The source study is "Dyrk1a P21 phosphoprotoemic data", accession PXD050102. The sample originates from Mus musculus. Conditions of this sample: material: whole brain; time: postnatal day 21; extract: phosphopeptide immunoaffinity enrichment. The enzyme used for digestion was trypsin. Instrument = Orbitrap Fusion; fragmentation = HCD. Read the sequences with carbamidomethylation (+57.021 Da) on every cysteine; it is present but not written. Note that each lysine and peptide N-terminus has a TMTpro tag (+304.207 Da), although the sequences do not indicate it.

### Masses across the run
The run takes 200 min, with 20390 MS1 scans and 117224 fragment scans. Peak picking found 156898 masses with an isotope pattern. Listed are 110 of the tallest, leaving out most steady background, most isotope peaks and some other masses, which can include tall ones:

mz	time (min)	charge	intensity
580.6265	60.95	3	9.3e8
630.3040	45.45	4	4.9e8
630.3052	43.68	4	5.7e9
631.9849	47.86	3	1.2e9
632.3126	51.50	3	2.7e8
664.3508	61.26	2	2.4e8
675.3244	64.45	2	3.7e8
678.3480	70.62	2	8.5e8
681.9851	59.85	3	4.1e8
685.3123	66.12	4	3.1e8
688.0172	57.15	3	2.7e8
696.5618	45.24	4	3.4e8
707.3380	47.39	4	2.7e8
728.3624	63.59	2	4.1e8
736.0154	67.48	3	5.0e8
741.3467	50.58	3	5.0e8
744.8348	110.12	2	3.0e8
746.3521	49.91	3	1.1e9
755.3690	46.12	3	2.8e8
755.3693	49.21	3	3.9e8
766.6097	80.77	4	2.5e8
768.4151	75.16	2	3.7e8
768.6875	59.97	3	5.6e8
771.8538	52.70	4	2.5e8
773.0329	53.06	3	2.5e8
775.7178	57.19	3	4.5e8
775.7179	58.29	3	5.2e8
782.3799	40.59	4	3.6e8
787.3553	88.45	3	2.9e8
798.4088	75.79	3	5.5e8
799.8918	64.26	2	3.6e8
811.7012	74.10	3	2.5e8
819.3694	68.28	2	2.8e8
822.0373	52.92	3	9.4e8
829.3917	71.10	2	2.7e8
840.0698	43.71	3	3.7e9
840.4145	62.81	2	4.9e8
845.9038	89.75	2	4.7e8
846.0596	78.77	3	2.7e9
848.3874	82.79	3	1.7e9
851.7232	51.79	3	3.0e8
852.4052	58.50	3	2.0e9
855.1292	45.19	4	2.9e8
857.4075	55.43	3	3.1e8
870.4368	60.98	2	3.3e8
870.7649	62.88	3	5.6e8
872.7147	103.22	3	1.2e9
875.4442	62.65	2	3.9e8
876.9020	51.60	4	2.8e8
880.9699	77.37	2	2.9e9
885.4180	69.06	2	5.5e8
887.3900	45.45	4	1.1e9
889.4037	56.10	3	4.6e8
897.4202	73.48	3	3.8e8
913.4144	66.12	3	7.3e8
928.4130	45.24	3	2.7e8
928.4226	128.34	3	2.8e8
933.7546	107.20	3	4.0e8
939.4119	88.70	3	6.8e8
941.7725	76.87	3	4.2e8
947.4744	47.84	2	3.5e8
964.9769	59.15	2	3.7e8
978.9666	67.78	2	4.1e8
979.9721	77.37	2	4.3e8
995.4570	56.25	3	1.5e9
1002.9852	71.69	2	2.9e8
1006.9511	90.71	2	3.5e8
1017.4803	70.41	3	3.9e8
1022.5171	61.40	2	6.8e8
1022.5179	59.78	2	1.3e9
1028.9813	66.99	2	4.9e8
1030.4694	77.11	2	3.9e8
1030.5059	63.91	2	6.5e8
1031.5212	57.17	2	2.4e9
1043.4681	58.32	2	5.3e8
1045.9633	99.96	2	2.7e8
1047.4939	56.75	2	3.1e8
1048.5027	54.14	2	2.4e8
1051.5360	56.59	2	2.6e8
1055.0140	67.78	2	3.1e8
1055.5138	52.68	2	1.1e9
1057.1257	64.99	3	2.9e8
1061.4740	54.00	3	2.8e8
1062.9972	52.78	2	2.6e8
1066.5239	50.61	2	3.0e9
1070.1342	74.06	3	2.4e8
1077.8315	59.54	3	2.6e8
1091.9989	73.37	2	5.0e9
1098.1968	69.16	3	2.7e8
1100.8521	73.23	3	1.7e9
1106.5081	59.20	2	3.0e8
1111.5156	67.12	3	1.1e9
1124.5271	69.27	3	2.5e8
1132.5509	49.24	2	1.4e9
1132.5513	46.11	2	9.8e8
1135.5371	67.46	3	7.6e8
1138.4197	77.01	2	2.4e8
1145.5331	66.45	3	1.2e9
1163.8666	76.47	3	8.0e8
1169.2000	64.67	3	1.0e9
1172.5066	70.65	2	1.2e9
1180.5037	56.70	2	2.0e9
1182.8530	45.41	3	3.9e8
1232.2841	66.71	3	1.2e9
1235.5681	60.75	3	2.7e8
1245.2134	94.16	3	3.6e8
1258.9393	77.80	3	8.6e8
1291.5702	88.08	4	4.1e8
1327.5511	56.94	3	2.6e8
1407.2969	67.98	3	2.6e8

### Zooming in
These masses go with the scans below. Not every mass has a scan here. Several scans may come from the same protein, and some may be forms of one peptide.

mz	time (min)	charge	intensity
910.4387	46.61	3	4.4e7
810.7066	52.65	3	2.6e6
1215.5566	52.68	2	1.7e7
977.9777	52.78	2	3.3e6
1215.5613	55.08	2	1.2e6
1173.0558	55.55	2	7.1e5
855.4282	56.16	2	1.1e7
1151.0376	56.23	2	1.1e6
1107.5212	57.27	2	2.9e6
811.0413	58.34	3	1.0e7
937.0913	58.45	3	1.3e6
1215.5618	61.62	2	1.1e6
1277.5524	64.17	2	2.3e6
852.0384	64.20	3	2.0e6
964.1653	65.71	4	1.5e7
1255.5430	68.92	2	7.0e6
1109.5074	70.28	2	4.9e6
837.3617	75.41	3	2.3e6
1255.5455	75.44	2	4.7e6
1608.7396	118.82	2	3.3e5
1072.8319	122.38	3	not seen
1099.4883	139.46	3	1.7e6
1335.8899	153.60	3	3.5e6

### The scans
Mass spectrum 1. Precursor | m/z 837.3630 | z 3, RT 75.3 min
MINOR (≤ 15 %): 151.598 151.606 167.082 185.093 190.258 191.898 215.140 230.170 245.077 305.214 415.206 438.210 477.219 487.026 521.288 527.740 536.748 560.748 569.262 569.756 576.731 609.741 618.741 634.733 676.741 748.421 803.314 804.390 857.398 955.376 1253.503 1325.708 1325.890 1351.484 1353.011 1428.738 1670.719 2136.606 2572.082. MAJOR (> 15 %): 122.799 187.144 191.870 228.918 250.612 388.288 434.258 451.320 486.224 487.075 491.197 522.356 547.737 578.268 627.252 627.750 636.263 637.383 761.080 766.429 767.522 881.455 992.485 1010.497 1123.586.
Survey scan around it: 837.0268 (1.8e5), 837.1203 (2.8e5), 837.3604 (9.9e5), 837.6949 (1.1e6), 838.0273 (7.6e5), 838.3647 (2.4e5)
Candidate: ESS[+79.9663]DS[+79.9663]TNTTIEDEDAK (low); alternatively ESS[+79.9663]DST[+79.9663]NTTIEDEDAK (very low); alternatively ESS[+79.9663]DSTNT[+79.9663]TIEDEDAK (very low)
The site of the modification is ambiguous.
Fragment matches (first sequence): y1 +K 451.320 | y2 +A 522.356 | y3 +D 637.383 | y4 +E 766.429 | y5 +D 881.455 | y6 +E 1010.497 | y7 +I 1123.586 | b1 +E 434.258 | b2 +S 521.288 | b4 +S[+79.9663]D 803.314 | y4-H2O 748.421 | y6-H2O 992.485 | tag ion 305.214

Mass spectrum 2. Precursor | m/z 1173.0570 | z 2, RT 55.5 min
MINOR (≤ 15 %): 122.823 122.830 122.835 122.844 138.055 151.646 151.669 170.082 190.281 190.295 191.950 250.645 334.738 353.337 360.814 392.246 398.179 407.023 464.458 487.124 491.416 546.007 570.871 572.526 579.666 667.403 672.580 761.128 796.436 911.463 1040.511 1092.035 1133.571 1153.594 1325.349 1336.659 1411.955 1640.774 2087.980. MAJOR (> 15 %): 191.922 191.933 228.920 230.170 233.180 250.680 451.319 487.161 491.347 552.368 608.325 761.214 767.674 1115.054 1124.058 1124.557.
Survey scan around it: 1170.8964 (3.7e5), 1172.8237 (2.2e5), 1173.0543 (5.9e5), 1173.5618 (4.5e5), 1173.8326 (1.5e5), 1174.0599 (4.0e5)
Candidate: SSES[+79.9663]TNTTIEDEDTK (low); alternatively SSEST[+79.9663]NTTIEDEDTK (very low); alternatively SSESTNT[+79.9663]TIEDEDTK (very low); alternatively SSESTNTT[+79.9663]IEDEDTK (very low)
The site of the modification is ambiguous.
Fragment matches (first sequence): y1 +K 451.319 | y2 +T 552.368 | y3 +D 667.403 | y4 +E 796.436 | y5 +D 911.463 | y6 +E 1040.511 | y7 +I 1153.594 | b1 +S 392.246 | b3 +SE 608.325 | b10-H3PO4 1336.659 | precursor-H3PO4++ 1124.058 | precursor-H3PO4++ isotope 1124.557

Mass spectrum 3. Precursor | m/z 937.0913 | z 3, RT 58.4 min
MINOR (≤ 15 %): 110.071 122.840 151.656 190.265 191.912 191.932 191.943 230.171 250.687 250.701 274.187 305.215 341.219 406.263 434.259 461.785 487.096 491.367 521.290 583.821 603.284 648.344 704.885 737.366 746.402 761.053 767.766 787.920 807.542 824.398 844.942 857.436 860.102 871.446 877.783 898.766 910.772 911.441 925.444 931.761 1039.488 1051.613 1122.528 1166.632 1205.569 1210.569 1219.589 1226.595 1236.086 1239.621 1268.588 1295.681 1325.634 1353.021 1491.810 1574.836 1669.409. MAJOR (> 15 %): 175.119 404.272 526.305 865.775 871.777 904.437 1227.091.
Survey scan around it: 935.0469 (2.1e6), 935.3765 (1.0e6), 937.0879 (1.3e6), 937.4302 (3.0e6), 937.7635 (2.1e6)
Candidate: ESSESTNT[+79.9663]T[+79.9663]IEDEDTKVR (high)
Fragment matches: y1 +R 175.119 | y2 +V 274.187 | y4 +TK 807.542 | y4++ 404.272 | y5++ +D 461.785 | y6 +E 1051.613 | y6++ 526.305 | y7 +D 1166.632 | y7++ 583.821 | y8 +E 1295.681 | y8++ 648.344 | y9++ +I 704.885 | b1 +E 434.259 | b2 +S 521.290 | b4 +SE 737.366 | b5 +S 824.398 | b6 +T 925.444 | b7 +N 1039.488 | y10-H3PO4 1491.810 | y10-H3PO4++ 746.402 | b8-H3PO4 1122.528 | a1 406.263 | precursor-H3PO4+++ 904.437 | tag ion 305.215

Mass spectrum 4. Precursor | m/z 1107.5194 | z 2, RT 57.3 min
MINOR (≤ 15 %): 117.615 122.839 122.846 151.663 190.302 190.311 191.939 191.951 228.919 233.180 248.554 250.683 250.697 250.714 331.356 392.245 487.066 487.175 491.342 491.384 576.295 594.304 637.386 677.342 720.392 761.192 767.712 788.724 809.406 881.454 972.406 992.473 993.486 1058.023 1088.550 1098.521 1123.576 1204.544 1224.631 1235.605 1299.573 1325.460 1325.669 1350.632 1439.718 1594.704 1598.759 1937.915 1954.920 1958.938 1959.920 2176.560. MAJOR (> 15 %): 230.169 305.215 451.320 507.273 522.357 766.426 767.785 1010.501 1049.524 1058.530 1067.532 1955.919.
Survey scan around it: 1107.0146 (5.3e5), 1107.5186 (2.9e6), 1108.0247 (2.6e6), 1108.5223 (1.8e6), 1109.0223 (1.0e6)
Candidate: SDST[+79.9663]NTTIEDEDAK (fairly high); alternatively SDS[+79.9663]TNTTIEDEDAK (very low)
The site of the modification is ambiguous.
Fragment matches (first sequence): y1 +K 451.320 | y2 +A 522.357 | y3 +D 637.386 | y4 +E 766.426 | y5 +D 881.454 | y6 +E 1010.501 | y7 +I 1123.576 | y8 +T 1224.631 | y9 +T 1325.669 | y10 +N 1439.718 | b1 +S 392.245 | b2 +D 507.273 | b3 +S 594.304 | b8 1204.544 | b3-H2O 576.295 | b4-H3PO4 677.342 | b6-H2O 972.406 | b7-H3PO4 993.486 | b9-H3PO4 1235.605 | b10-H3PO4 1350.632 | b12-H3PO4 1594.704 | precursor-H3PO4++ 1058.530 | precursor-H2O++ 1098.521 | tag ion 305.215

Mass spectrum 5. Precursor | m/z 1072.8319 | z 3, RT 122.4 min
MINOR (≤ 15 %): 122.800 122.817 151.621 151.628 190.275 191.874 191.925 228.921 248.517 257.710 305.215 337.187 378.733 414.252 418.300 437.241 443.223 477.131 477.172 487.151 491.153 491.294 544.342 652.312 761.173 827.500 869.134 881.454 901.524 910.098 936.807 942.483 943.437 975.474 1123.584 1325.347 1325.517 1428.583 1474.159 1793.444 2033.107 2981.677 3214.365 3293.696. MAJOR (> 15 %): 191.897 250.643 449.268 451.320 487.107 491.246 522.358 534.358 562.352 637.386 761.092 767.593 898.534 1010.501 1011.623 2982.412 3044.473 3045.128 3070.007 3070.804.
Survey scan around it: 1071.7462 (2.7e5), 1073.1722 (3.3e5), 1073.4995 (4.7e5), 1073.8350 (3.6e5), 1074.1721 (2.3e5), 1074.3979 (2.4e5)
Candidate: GSLPPAALES[+79.9663]S[+79.9663]DSTNTTIEDEDAK (very low); alternatively GSLPPAALES[+79.9663]SDS[+79.9663]TNTTIEDEDAK (very low); alternatively GSLPPAALESS[+79.9663]DS[+79.9663]TNTTIEDEDAK (very low); alternatively GSLPPAALES[+79.9663]SDST[+79.9663]NTTIEDEDAK (very low)
The site of the modification is ambiguous.
Fragment matches (first sequence): y1 +K 451.320 | y2 +A 522.358 | y3 +D 637.386 | y5 +DE 881.454 | y6 +E 1010.501 | y7 +I 1123.584 | b2 +GS 449.268 | b3 +L 562.352 | b6 +PPA 827.500 | b7 +A 898.534 | b8 +L 1011.623 | b3-H2O 544.342 | a3 534.358 | int(PPAA) 337.187 | tag ion 305.215

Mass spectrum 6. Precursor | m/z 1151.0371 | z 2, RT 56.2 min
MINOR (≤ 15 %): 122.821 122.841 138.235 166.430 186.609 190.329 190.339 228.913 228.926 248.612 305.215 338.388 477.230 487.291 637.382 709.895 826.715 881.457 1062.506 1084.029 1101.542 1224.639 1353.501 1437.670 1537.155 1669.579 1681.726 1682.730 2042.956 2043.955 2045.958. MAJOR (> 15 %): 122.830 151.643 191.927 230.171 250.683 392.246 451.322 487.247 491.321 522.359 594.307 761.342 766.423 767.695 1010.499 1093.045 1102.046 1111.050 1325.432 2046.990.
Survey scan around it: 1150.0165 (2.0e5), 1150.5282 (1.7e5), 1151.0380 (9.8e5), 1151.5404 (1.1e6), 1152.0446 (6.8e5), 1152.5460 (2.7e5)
Relative to scan 4, this peptide measures about 87.04 Da heavier. The peaks in common include scan 4's b1, y1, y2, y3, y4, y5, y6 and y8. Moved by the same mass: scan 4's b2 to 594.307 (b3 here).
Candidate: SSDS[+79.9663]TNTTIEDEDAK (low); alternatively SSDST[+79.9663]NTTIEDEDAK (very low); alternatively SSDSTNT[+79.9663]TIEDEDAK (very low)
The site of the modification is ambiguous.
Fragment matches (first sequence): y1 +K 451.322 | y2 +A 522.359 | y3 +D 637.382 | y4 +E 766.423 | y5 +D 881.457 | y6 +E 1010.499 | y8 +TI 1224.639 | b1 +S 392.246 | b3 +SD 594.307 | b11-H3PO4 1437.670 | precursor-H3PO4++ 1102.046 | tag ion 305.215

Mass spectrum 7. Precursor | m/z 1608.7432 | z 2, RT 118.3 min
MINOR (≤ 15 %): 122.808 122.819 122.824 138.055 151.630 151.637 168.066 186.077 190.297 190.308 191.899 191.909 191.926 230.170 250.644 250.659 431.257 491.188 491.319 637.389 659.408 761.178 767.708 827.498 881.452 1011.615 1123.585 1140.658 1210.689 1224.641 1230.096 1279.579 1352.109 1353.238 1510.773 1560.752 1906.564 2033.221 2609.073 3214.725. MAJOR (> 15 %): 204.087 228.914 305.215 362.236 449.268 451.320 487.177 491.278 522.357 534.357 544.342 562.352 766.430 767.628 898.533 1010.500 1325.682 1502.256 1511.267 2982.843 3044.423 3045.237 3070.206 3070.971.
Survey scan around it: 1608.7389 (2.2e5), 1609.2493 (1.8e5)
Candidate: GSLPPAALES[+79.9663]SDS[+79.9663]TNTTIEDEDAK (very low); alternatively GSLPPAALES[+79.9663]S[+79.9663]DSTNTTIEDEDAK (very low); alternatively GSLPPAALESS[+79.9663]DS[+79.9663]TNTTIEDEDAK (very low); alternatively GSLPPAALES[+79.9663]SDST[+79.9663]NTTIEDEDAK (very low)
The site of the modification is ambiguous.
Fragment matches (first sequence): y1 +K 451.320 | y2 +A 522.357 | y3 +D 637.389 | y4 +E 766.430 | y5 +D 881.452 | y6 +E 1010.500 | y7 +I 1123.585 | y8 +T 1224.641 | y9 +T 1325.682 | b1 +G 362.236 | b2 +S 449.268 | b3 +L 562.352 | b4 +P 659.408 | b6 +PA 827.498 | b7 +A 898.533 | b8 +L 1011.615 | b9 +E 1140.658 | b2-H2O 431.257 | b3-H2O 544.342 | a3 534.357 | tag ion 305.215

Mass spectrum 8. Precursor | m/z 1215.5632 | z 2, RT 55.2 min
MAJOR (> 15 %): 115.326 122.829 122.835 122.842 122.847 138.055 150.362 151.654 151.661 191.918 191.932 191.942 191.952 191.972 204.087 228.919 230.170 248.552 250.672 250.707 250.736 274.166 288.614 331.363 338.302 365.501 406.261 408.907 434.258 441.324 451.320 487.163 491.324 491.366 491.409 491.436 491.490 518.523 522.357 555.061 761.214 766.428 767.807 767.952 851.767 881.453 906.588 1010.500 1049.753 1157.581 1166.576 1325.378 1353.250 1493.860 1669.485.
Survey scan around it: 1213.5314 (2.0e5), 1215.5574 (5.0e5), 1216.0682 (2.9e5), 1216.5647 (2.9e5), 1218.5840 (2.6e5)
Candidate: ESS[+79.9663]DSTNTTIEDEDAK (low); alternatively ES[+79.9663]SDSTNTTIEDEDAK (very low); alternatively ESSDS[+79.9663]TNTTIEDEDAK (very low)
The site of the modification is ambiguous.
Fragment matches (first sequence): y1 +K 451.320 | y2 +A 522.357 | y4 +ED 766.428 | y5 +D 881.453 | y6 +E 1010.500 | b1 +E 434.258 | a1 406.261 | precursor-H3PO4++ 1166.576

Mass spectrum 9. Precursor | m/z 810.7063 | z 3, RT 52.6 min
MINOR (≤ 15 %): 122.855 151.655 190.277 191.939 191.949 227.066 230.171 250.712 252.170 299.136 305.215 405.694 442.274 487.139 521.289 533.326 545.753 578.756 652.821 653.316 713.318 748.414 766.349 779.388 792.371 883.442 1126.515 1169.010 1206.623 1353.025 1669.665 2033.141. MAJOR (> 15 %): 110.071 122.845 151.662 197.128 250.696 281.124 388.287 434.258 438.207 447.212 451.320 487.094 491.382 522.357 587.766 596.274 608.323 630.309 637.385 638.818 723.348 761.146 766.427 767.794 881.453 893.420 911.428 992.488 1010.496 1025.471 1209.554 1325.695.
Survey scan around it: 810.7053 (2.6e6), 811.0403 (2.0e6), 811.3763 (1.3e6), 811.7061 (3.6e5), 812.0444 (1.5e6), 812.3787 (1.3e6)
Against scan 4, the neutral mass is about 216.07 Da heavier. Shared peaks include scan 4's y1, y2, y3, y4, y5 and y6. Shifted by that mass: scan 4's b1 to 608.323 (b3 here), b2 to 723.348 (b4 here).
Candidate: ESSDSTNTT[+79.9663]IEDEDAK (fairly high)
Fragment matches: y1 +K 451.320 | y2 +A 522.357 | y3 +D 637.385 | y4 +E 766.427 | y5 +D 881.453 | y6 +E 1010.496 | b1 +E 434.258 | b2 +S 521.289 | b3 +S 608.323 | b4 +D 723.348 | b6 +ST 911.428 | b7 +N 1025.471 | b8 +T 1126.515 | y4-H2O 748.414 | y6-H2O 992.488 | y8-H3PO4 1206.623 | b5-H2O 792.371 | b6-H2O 893.420 | b9-H3PO4 1209.554 | tag ion 305.215

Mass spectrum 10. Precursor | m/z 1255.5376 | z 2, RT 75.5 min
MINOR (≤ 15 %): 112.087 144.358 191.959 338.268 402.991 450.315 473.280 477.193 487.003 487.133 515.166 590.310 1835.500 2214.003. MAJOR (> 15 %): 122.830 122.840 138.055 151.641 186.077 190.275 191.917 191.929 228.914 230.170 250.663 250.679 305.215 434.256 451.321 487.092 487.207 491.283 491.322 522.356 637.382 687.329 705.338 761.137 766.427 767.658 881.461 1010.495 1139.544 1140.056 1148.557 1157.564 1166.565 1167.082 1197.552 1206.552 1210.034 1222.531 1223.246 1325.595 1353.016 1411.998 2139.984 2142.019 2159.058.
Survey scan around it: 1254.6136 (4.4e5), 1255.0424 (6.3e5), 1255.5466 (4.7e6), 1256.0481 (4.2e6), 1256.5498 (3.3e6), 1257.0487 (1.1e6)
Candidate: ESS[+79.9663]DS[+79.9663]TNTTIEDEDAK (very low); alternatively ESS[+79.9663]DST[+79.9663]NTTIEDEDAK (very low); alternatively ES[+79.9663]SDS[+79.9663]TNTTIEDEDAK (very low); alternatively ESS[+79.9663]DSTNT[+79.9663]TIEDEDAK (very low)
The site of the modification is ambiguous.
Fragment matches (first sequence): y1 +K 451.321 | y2 +A 522.356 | y3 +D 637.382 | y4 +E 766.427 | y5 +D 881.461 | y6 +E 1010.495 | b1 +E 434.256 | b3-H3PO4 590.310 | b4-H3PO4 705.338 | precursor-H3PO4++ 1206.552 | int(IEDE) 487.207 | tag ion 305.215

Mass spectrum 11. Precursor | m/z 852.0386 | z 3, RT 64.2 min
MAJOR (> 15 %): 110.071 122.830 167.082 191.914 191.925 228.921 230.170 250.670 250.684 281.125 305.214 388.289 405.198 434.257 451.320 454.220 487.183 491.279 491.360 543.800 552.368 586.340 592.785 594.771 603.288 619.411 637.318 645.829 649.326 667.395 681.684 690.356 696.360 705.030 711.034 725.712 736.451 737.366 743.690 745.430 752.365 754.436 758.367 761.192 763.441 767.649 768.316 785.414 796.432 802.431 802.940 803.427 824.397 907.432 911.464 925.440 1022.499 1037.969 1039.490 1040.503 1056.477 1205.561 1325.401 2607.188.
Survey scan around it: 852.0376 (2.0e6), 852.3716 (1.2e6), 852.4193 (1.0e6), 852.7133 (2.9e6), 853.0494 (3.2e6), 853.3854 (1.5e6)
Compared with scan 3, the neutral mass is about 255.16 Da lighter. Shared peaks include scan 3's b1, b4, b5, b6 and b7. Shifted by that mass: that scan's y7 to 911.464 (y5 here), y8 to 1040.503 (y6 here).
Candidate: ESSESTNT[+79.9663]T[+79.9663]IEDEDTK (fairly high)
Fragment matches: y1 +K 451.320 | y2 +T 552.368 | y3 +D 667.395 | y4 +E 796.432 | y5 +D 911.464 | y6 +E 1040.503 | b1 +E 434.257 | b4 +SSE 737.366 | b5 +S 824.397 | b6 +T 925.440 | b7 +N 1039.490 | y6-H2O 1022.499 | b6-H2O 907.432 | tag ion 305.214

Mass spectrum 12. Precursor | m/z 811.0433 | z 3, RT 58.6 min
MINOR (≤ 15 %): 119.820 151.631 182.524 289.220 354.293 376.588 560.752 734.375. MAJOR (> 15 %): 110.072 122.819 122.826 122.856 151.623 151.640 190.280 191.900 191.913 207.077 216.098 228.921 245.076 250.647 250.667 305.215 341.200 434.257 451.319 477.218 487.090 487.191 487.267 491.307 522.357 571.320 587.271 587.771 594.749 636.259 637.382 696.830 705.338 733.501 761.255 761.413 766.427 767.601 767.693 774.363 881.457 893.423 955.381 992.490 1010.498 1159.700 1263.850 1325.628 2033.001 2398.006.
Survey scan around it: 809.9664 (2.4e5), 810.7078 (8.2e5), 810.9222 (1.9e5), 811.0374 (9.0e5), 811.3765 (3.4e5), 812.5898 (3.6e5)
Candidate: ESS[+79.9663]DSTNTTIEDEDAK with an M+1 precursor (low); alternatively ES[+79.9663]SDSTNTTIEDEDAK with an M+1 precursor (very low); alternatively ESSDS[+79.9663]TNTTIEDEDAK with an M+1 precursor (very low)
The site of the modification is ambiguous.
Fragment matches (first sequence): y1 +K 451.319 | y2 +A 522.357 | y3 +D 637.382 | y4 +E 766.427 | y5 +D 881.457 | y6 +E 1010.498 | b1 +E 434.257 | y6-H2O 992.490 | b4-H3PO4 705.338 | b6-H3PO4 893.423 | tag ion 305.215

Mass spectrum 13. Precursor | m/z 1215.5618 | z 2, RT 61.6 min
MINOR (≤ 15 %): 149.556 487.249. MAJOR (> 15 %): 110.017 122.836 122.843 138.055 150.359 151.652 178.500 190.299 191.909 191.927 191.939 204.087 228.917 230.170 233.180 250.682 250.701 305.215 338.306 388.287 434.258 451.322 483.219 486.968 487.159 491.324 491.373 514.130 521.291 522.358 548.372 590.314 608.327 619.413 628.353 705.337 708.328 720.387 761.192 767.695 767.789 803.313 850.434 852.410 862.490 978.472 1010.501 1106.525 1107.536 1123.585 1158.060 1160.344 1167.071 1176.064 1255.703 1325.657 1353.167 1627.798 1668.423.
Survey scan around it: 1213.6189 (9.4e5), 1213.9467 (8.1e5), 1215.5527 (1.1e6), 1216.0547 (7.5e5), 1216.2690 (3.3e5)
The same neutral mass as scan 9, in a different charge state, but 9 min later. A modification may sit on another residue here, which would move the fragments between the two sites. Shared peaks include that scan's b1, b2, y1, y2 and y6.
Candidate: ESS[+79.9663]DSTNTTIEDEDAK (fairly high); alternatively ESSDS[+79.9663]TNTTIEDEDAK (very low)
The site of the modification is ambiguous.
Fragment matches (first sequence): y1 +K 451.322 | y2 +A 522.358 | y6 1010.501 | y7 +I 1123.585 | y12 1627.798 | b1 +E 434.258 | b2 +S 521.291 | b4 +S[+79.9663]D 803.313 | b3-H3PO4 590.314 | b4-H3PO4 705.337 | tag ion 305.215

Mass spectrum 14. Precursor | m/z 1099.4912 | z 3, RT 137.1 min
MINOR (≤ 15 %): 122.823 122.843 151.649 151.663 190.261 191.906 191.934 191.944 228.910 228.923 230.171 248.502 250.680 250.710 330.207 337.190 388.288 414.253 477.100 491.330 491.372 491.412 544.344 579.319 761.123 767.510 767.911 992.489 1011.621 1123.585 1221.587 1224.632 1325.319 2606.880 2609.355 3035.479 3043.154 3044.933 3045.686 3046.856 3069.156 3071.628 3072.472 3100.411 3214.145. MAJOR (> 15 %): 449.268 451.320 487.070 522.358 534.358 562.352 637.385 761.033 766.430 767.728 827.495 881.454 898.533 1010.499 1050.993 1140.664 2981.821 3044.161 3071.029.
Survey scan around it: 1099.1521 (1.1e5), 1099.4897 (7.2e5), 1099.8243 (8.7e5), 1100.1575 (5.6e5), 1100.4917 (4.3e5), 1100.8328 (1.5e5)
Candidate: GSLPPAALES[+79.9663]S[+79.9663]DS[+79.9663]TNTTIEDEDAK (very low); alternatively GSLPPAALESS[+79.9663]DS[+79.9663]T[+79.9663]NTTIEDEDAK (very low); alternatively GSLPPAALES[+79.9663]SDS[+79.9663]T[+79.9663]NTTIEDEDAK (very low); alternatively GSLPPAALES[+79.9663]S[+79.9663]DST[+79.9663]NTTIEDEDAK (very low)
The site of the modification is ambiguous.
Fragment matches (first sequence): y1 +K 451.320 | y2 +A 522.358 | y3 +D 637.385 | y4 +E 766.430 | y5 +D 881.454 | y6 +E 1010.499 | y7 +I 1123.585 | y8 +T 1224.632 | b2 +GS 449.268 | b3 +L 562.352 | b6 +PPA 827.495 | b7 +A 898.533 | b8 +L 1011.621 | b9 +E 1140.664 | y6-H2O 992.489 | b3-H2O 544.344 | a3 534.358 | int(PPAA) 337.190 | int(PPAALE) 579.319

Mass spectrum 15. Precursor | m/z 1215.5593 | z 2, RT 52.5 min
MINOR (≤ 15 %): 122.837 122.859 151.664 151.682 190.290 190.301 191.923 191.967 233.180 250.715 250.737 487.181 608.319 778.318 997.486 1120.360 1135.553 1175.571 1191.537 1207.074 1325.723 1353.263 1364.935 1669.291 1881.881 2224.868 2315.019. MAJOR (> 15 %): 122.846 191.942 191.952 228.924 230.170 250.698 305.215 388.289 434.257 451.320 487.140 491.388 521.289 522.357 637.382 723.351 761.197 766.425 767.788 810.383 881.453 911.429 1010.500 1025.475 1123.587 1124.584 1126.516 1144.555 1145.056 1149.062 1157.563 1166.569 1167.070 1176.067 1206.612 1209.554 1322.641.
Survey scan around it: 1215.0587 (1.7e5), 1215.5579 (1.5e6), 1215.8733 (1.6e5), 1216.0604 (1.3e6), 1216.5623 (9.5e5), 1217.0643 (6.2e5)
The same precursor as scan 13, but 9 min earlier. A modification may sit on another residue here, which would move the fragments between the two sites. Recurring here: scan 13's b1, b2, y1, y2, y6 and y7.
Candidate: ESSDSTNTT[+79.9663]IEDEDAK (high)
Fragment matches: y1 +K 451.320 | y2 +A 522.357 | y3 +D 637.382 | y4 +E 766.425 | y5 +D 881.453 | y6 +E 1010.500 | y7 +I 1123.587 | b1 +E 434.257 | b2 +S 521.289 | b3 +S 608.319 | b4 +D 723.351 | b5 +S 810.383 | b6 +T 911.429 | b7 +N 1025.475 | b8 +T 1126.516 | y8-H3PO4 1206.612 | b9-H3PO4 1209.554 | b10-H3PO4 1322.641 | precursor-H3PO4++ 1166.569 | tag ion 305.215 | y7 isotope 1124.584 | precursor-H3PO4++ isotope 1167.070

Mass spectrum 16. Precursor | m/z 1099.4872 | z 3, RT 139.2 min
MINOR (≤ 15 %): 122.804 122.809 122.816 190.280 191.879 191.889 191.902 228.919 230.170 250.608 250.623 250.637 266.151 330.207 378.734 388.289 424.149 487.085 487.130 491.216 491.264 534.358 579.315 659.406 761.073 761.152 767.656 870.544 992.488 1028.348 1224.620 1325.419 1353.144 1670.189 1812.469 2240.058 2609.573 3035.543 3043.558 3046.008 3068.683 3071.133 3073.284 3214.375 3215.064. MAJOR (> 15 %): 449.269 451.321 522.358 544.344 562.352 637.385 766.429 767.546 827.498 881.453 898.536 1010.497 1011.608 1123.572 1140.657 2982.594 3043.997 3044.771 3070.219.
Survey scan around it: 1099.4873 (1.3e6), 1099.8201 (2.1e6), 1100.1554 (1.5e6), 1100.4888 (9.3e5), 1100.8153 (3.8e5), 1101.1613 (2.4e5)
Candidate: GSLPPAALES[+79.9663]S[+79.9663]DS[+79.9663]TNTTIEDEDAK (very low); alternatively GSLPPAALESS[+79.9663]DS[+79.9663]T[+79.9663]NTTIEDEDAK (very low); alternatively GSLPPAALES[+79.9663]SDS[+79.9663]T[+79.9663]NTTIEDEDAK (very low); alternatively GSLPPAALES[+79.9663]S[+79.9663]DST[+79.9663]NTTIEDEDAK (very low)
The site of the modification is ambiguous.
Fragment matches (first sequence): y1 +K 451.321 | y2 +A 522.358 | y3 +D 637.385 | y4 +E 766.429 | y5 +D 881.453 | y6 +E 1010.497 | y7 +I 1123.572 | y8 +T 1224.620 | b2 +GS 449.269 | b3 +L 562.352 | b4 +P 659.406 | b6 +PA 827.498 | b7 +A 898.536 | b8 +L 1011.608 | b9 +E 1140.657 | y6-H2O 992.488 | b3-H2O 544.344 | a3 534.358 | a7 870.544 | int(PPA) 266.151 | int(PPAALE) 579.315

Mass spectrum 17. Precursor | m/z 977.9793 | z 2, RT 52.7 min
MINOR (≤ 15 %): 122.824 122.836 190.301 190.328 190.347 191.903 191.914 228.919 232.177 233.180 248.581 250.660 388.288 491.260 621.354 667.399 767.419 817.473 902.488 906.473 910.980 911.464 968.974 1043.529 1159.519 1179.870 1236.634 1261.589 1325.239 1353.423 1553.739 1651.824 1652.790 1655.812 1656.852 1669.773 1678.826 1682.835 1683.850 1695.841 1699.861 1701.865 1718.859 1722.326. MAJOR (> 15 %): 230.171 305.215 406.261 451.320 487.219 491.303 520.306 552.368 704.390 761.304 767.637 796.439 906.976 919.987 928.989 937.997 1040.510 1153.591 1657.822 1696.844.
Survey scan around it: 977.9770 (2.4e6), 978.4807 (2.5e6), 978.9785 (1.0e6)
Relative to scan 11, the neutral mass is about 599.15 Da lighter. Recurring here: that scan's y1, y2, y3, y4, y5 and y6.
Candidate: TNTT[+79.9663]IEDEDTK (high)
Fragment matches: y1 +K 451.320 | y2 +T 552.368 | y3 +D 667.399 | y4 +E 796.439 | y5 +D 911.464 | y6 +E 1040.510 | y7 +I 1153.591 | b1 +T 406.261 | b2 +N 520.306 | b3 +T 621.354 | b7 1159.519 | y8-H3PO4 1236.634 | b4-H3PO4 704.390 | b5-H3PO4 817.473 | precursor-H3PO4++ 928.989 | precursor-H2O++ 968.974 | tag ion 305.215

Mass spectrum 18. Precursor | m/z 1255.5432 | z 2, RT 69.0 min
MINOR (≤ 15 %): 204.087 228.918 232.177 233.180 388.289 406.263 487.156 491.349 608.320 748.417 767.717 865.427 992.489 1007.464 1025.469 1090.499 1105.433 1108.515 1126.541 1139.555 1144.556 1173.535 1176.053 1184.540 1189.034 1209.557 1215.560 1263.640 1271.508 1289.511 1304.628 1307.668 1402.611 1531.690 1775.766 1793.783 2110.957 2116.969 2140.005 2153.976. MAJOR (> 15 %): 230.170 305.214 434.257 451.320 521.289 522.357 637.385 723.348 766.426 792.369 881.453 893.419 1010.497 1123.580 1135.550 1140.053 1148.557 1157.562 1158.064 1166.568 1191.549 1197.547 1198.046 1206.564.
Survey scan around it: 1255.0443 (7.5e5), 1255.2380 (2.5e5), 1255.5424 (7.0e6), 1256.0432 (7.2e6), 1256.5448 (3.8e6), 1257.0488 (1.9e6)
Relative to scan 13, this peptide measures about 79.96 Da heavier. The peaks in common include scan 13's b1, b2, y1, y2, y6 and y7.
Candidate: ESSDS[+79.9663]TNTT[+79.9663]IEDEDAK (low); alternatively ESSDS[+79.9663]TNT[+79.9663]TIEDEDAK (very low); alternatively ESSDST[+79.9663]NTT[+79.9663]IEDEDAK (very low); alternatively ESSDSTNT[+79.9663]T[+79.9663]IEDEDAK (very low)
The site of the modification is ambiguous.
Fragment matches (first sequence): y1 +K 451.320 | y2 +A 522.357 | y3 +D 637.385 | y4 +E 766.426 | y5 +D 881.453 | y6 +E 1010.497 | y7 +I 1123.580 | b1 +E 434.257 | b2 +S 521.289 | b3 +S 608.320 | b4 +D 723.348 | b7 +S[+79.9663]TN 1105.433 | y4-H2O 748.417 | y6-H2O 992.489 | y9-H3PO4 1307.668 | b5-H3PO4 792.369 | b6-H3PO4 893.419 | b7-H3PO4 1007.464 | b8-H3PO4 1108.515 | b9-H3PO4 1289.511 | b10-H3PO4 1402.611 | a1 406.263 | tag ion 305.214

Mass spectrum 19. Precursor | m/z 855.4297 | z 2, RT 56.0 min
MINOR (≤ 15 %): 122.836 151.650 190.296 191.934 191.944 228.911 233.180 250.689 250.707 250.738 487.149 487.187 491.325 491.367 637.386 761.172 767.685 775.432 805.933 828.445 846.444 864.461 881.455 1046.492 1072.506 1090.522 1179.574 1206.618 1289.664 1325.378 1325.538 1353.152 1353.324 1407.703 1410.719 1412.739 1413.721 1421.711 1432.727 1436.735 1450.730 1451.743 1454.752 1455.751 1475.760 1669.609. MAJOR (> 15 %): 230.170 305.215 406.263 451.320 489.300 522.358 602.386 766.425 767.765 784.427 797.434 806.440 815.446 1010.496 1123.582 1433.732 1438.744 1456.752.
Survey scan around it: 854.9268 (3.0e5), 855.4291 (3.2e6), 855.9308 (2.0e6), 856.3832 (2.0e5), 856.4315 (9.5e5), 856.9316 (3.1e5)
Relative to scan 4, the neutral mass is about 504.18 Da lighter. Recurring here: scan 4's y1, y2, y3, y4, y5, y6 and y7.
Candidate: TT[+79.9663]IEDEDAK (high)
Fragment matches: y1 +K 451.320 | y2 +A 522.358 | y3 +D 637.386 | y4 +E 766.425 | y5 +D 881.455 | y6 +E 1010.496 | y7 +I 1123.582 | b1 +T 406.263 | y8-H3PO4 1206.618 | b2-H3PO4 489.300 | b3-H3PO4 602.386 | b7-H3PO4 1090.522 | precursor-H3PO4++ 806.440 | tag ion 305.215

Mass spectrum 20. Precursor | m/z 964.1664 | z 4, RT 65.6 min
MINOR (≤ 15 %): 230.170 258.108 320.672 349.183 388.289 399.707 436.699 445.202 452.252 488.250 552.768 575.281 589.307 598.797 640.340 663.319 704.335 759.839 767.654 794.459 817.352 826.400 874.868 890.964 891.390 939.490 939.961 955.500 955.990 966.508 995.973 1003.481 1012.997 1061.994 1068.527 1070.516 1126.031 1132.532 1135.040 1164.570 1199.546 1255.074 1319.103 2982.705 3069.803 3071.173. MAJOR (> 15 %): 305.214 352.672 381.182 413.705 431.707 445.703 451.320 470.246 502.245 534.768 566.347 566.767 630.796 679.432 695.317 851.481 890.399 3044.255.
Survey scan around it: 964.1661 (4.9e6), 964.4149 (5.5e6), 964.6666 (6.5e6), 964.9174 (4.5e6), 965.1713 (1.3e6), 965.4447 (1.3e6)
Candidate: M[+15.9949]HDGELEQEEDDEKS[+79.9663]DS[+79.9663]EDGDLDK (high)
Fragment matches: y1 +K 451.320 | y2 +D 566.347 | y3 +L 679.432 | y4 +D 794.459 | y5 +G 851.481 | y6 +D 966.508 | b1 +M[+15.9949] 452.252 | b2 +H 589.307 | b3 +D 704.335 | b3++ 352.672 | b4++ +G 381.182 | b5 +E 890.399 | b5++ 445.703 | b6 +L 1003.481 | b6++ 502.245 | b7 +E 1132.532 | b7++ 566.767 | b8++ +Q 630.796 | b9++ +E 695.317 | b10++ +E 759.839 | b11++ +D 817.352 | b12++ +D 874.868 | y8-H3PO4 1164.570 | y11-H3PO4++ 939.961 | y13-H3PO4++ 1061.994 | b3-CH4SO 640.340 | b5-CH4SO 826.400 | b5-H2O++ 436.699 | b6-CH4SO 939.490 | b7-CH4SO 1068.527 | int(EQ) 258.108 | tag ion 305.214

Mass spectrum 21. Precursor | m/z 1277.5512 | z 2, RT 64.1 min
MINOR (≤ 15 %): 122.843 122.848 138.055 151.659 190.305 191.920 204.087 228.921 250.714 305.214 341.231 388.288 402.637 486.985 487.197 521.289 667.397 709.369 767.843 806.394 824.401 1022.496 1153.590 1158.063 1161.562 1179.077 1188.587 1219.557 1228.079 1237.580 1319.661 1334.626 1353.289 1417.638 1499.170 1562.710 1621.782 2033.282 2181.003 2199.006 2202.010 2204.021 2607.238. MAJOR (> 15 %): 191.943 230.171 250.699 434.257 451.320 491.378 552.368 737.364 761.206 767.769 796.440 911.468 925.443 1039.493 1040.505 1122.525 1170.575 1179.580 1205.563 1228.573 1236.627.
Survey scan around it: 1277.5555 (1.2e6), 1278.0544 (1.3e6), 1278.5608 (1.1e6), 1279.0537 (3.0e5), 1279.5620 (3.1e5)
The same neutral mass as scan 11, in a different charge state and at about the same time. The peaks in common include that scan's b6, b7, y1, y2, y3, y4, y5 and y6.
Candidate: ESSESTNT[+79.9663]T[+79.9663]IEDEDTK (high)
Fragment matches: y1 +K 451.320 | y2 +T 552.368 | y3 +D 667.397 | y4 +E 796.440 | y5 +D 911.468 | y6 +E 1040.505 | y7 +I 1153.590 | b1 +E 434.257 | b2 +S 521.289 | b4 +SE 737.364 | b5 +S 824.401 | b6 +T 925.443 | b7 +N 1039.493 | y6-H2O 1022.496 | y8-H3PO4 1236.627 | y9-H3PO4 1417.638 | b5-H2O 806.394 | b8-H3PO4 1122.525 | a4 709.369 | precursor-H3PO4++ 1228.573 | tag ion 305.214

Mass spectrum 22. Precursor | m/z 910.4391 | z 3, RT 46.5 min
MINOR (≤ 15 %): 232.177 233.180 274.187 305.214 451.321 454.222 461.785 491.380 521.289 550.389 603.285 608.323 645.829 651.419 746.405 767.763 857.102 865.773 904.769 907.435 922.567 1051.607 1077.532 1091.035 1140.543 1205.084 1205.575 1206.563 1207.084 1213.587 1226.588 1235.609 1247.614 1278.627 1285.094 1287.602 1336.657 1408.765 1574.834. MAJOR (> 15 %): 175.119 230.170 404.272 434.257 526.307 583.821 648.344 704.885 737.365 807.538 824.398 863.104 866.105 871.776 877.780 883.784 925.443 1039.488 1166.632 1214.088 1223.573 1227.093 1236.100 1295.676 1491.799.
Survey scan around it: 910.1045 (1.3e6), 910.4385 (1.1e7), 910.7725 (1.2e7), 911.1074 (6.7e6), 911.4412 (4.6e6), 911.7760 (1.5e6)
Compared with scan 3, the neutral mass is about 79.96 Da lighter. Shared peaks include that scan's y5++, y6, y6++, y7, y7++, y8, y8++ and y9++.
Candidate: ESSESTNTT[+79.9663]IEDEDTKVR (high)
Fragment matches: y1 +R 175.119 | y2 +V 274.187 | y4 +TK 807.538 | y4++ 404.272 | y5 +D 922.567 | y5++ 461.785 | y6 +E 1051.607 | y6++ 526.307 | y7 +D 1166.632 | y7++ 583.821 | y8 +E 1295.676 | y8++ 648.344 | y9 +I 1408.765 | y9++ 704.885 | b1 +E 434.257 | b2 +S 521.289 | b3 +S 608.323 | b4 +E 737.365 | b5 +S 824.398 | b6 +T 925.443 | b7 +N 1039.488 | b8 +T 1140.543 | y10-H3PO4 1491.799 | y10-H3PO4++ 746.405 | b6-H2O 907.435 | b9-H3PO4 1223.573 | b10-H3PO4 1336.657 | precursor-H3PO4+++ 877.780 | precursor-NH3+++ 904.769 | tag ion 305.214

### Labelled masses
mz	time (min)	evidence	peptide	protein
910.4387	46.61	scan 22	ESSESTNTT[+79.9663]IEDEDTKVR	Camk2a
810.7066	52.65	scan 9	ESSDSTNTT[+79.9663]IEDEDAK	Camk2b
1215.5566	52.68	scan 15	ESSDSTNTT[+79.9663]IEDEDAK	Camk2b
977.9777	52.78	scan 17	TNTT[+79.9663]IEDEDTK	Camk2a
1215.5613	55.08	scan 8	ESS[+79.9663]DSTNTTIEDEDAK (site uncertain)	Camk2b
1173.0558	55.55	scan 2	SSES[+79.9663]TNTTIEDEDTK (site uncertain)	Camk2a
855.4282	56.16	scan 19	TT[+79.9663]IEDEDAK	Camk2b
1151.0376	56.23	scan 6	SSDS[+79.9663]TNTTIEDEDAK (site uncertain)	Camk2b
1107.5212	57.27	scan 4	SDST[+79.9663]NTTIEDEDAK (site uncertain)	Camk2b
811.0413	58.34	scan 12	ESS[+79.9663]DSTNTTIEDEDAK with an M+1 precursor (site uncertain)	Camk2b
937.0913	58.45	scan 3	ESSESTNT[+79.9663]T[+79.9663]IEDEDTKVR	Camk2a
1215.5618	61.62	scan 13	ESS[+79.9663]DSTNTTIEDEDAK (site uncertain)	Camk2b
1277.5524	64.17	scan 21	ESSESTNT[+79.9663]T[+79.9663]IEDEDTK	Camk2a
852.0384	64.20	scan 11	ESSESTNT[+79.9663]T[+79.9663]IEDEDTK	Camk2a
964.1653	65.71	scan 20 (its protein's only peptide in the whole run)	M[+15.9949]HDGELEQEEDDEKS[+79.9663]DS[+79.9663]EDGDLDK	Mdn1 (rests on one peptide)
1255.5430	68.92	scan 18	ESSDS[+79.9663]TNTT[+79.9663]IEDEDAK (site uncertain)	Camk2b
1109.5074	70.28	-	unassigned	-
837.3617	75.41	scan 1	ESS[+79.9663]DS[+79.9663]TNTTIEDEDAK (site uncertain)	Camk2b
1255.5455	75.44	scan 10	ESS[+79.9663]DS[+79.9663]TNTTIEDEDAK (only a guess)	Camk2b, if the peptide is right
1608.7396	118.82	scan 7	GSLPPAALES[+79.9663]SDS[+79.9663]TNTTIEDEDAK (only a guess)	a variant or close relative of Camk2b, if the peptide is right
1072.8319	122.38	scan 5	GSLPPAALES[+79.9663]S[+79.9663]DSTNTTIEDEDAK (only a guess)	a variant or close relative of Camk2b, if the peptide is right
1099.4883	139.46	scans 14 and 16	GSLPPAALES[+79.9663]S[+79.9663]DS[+79.9663]TNTTIEDEDAK (only a guess)	a variant or close relative of Camk2b, if the peptide is right
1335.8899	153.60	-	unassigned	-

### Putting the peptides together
- Scans 1, 4, 6, 8, 9, 12, 13, 15, 18 and 19: 4 peptides of Calcium/calmodulin-dependent protein kinase type II subunit beta (Camk2b, P28652). These scans cover residues 393-408 of its 542 residues. Scans 5, 7, 10, 14 and 16 may belong here too.
- Scans 2, 3, 11, 17, 21 and 22: 4 peptides of Calcium/calmodulin-dependent protein kinase type II subunit alpha (Camk2a, P11798). These scans cover residues 329-346 of its 478 residues.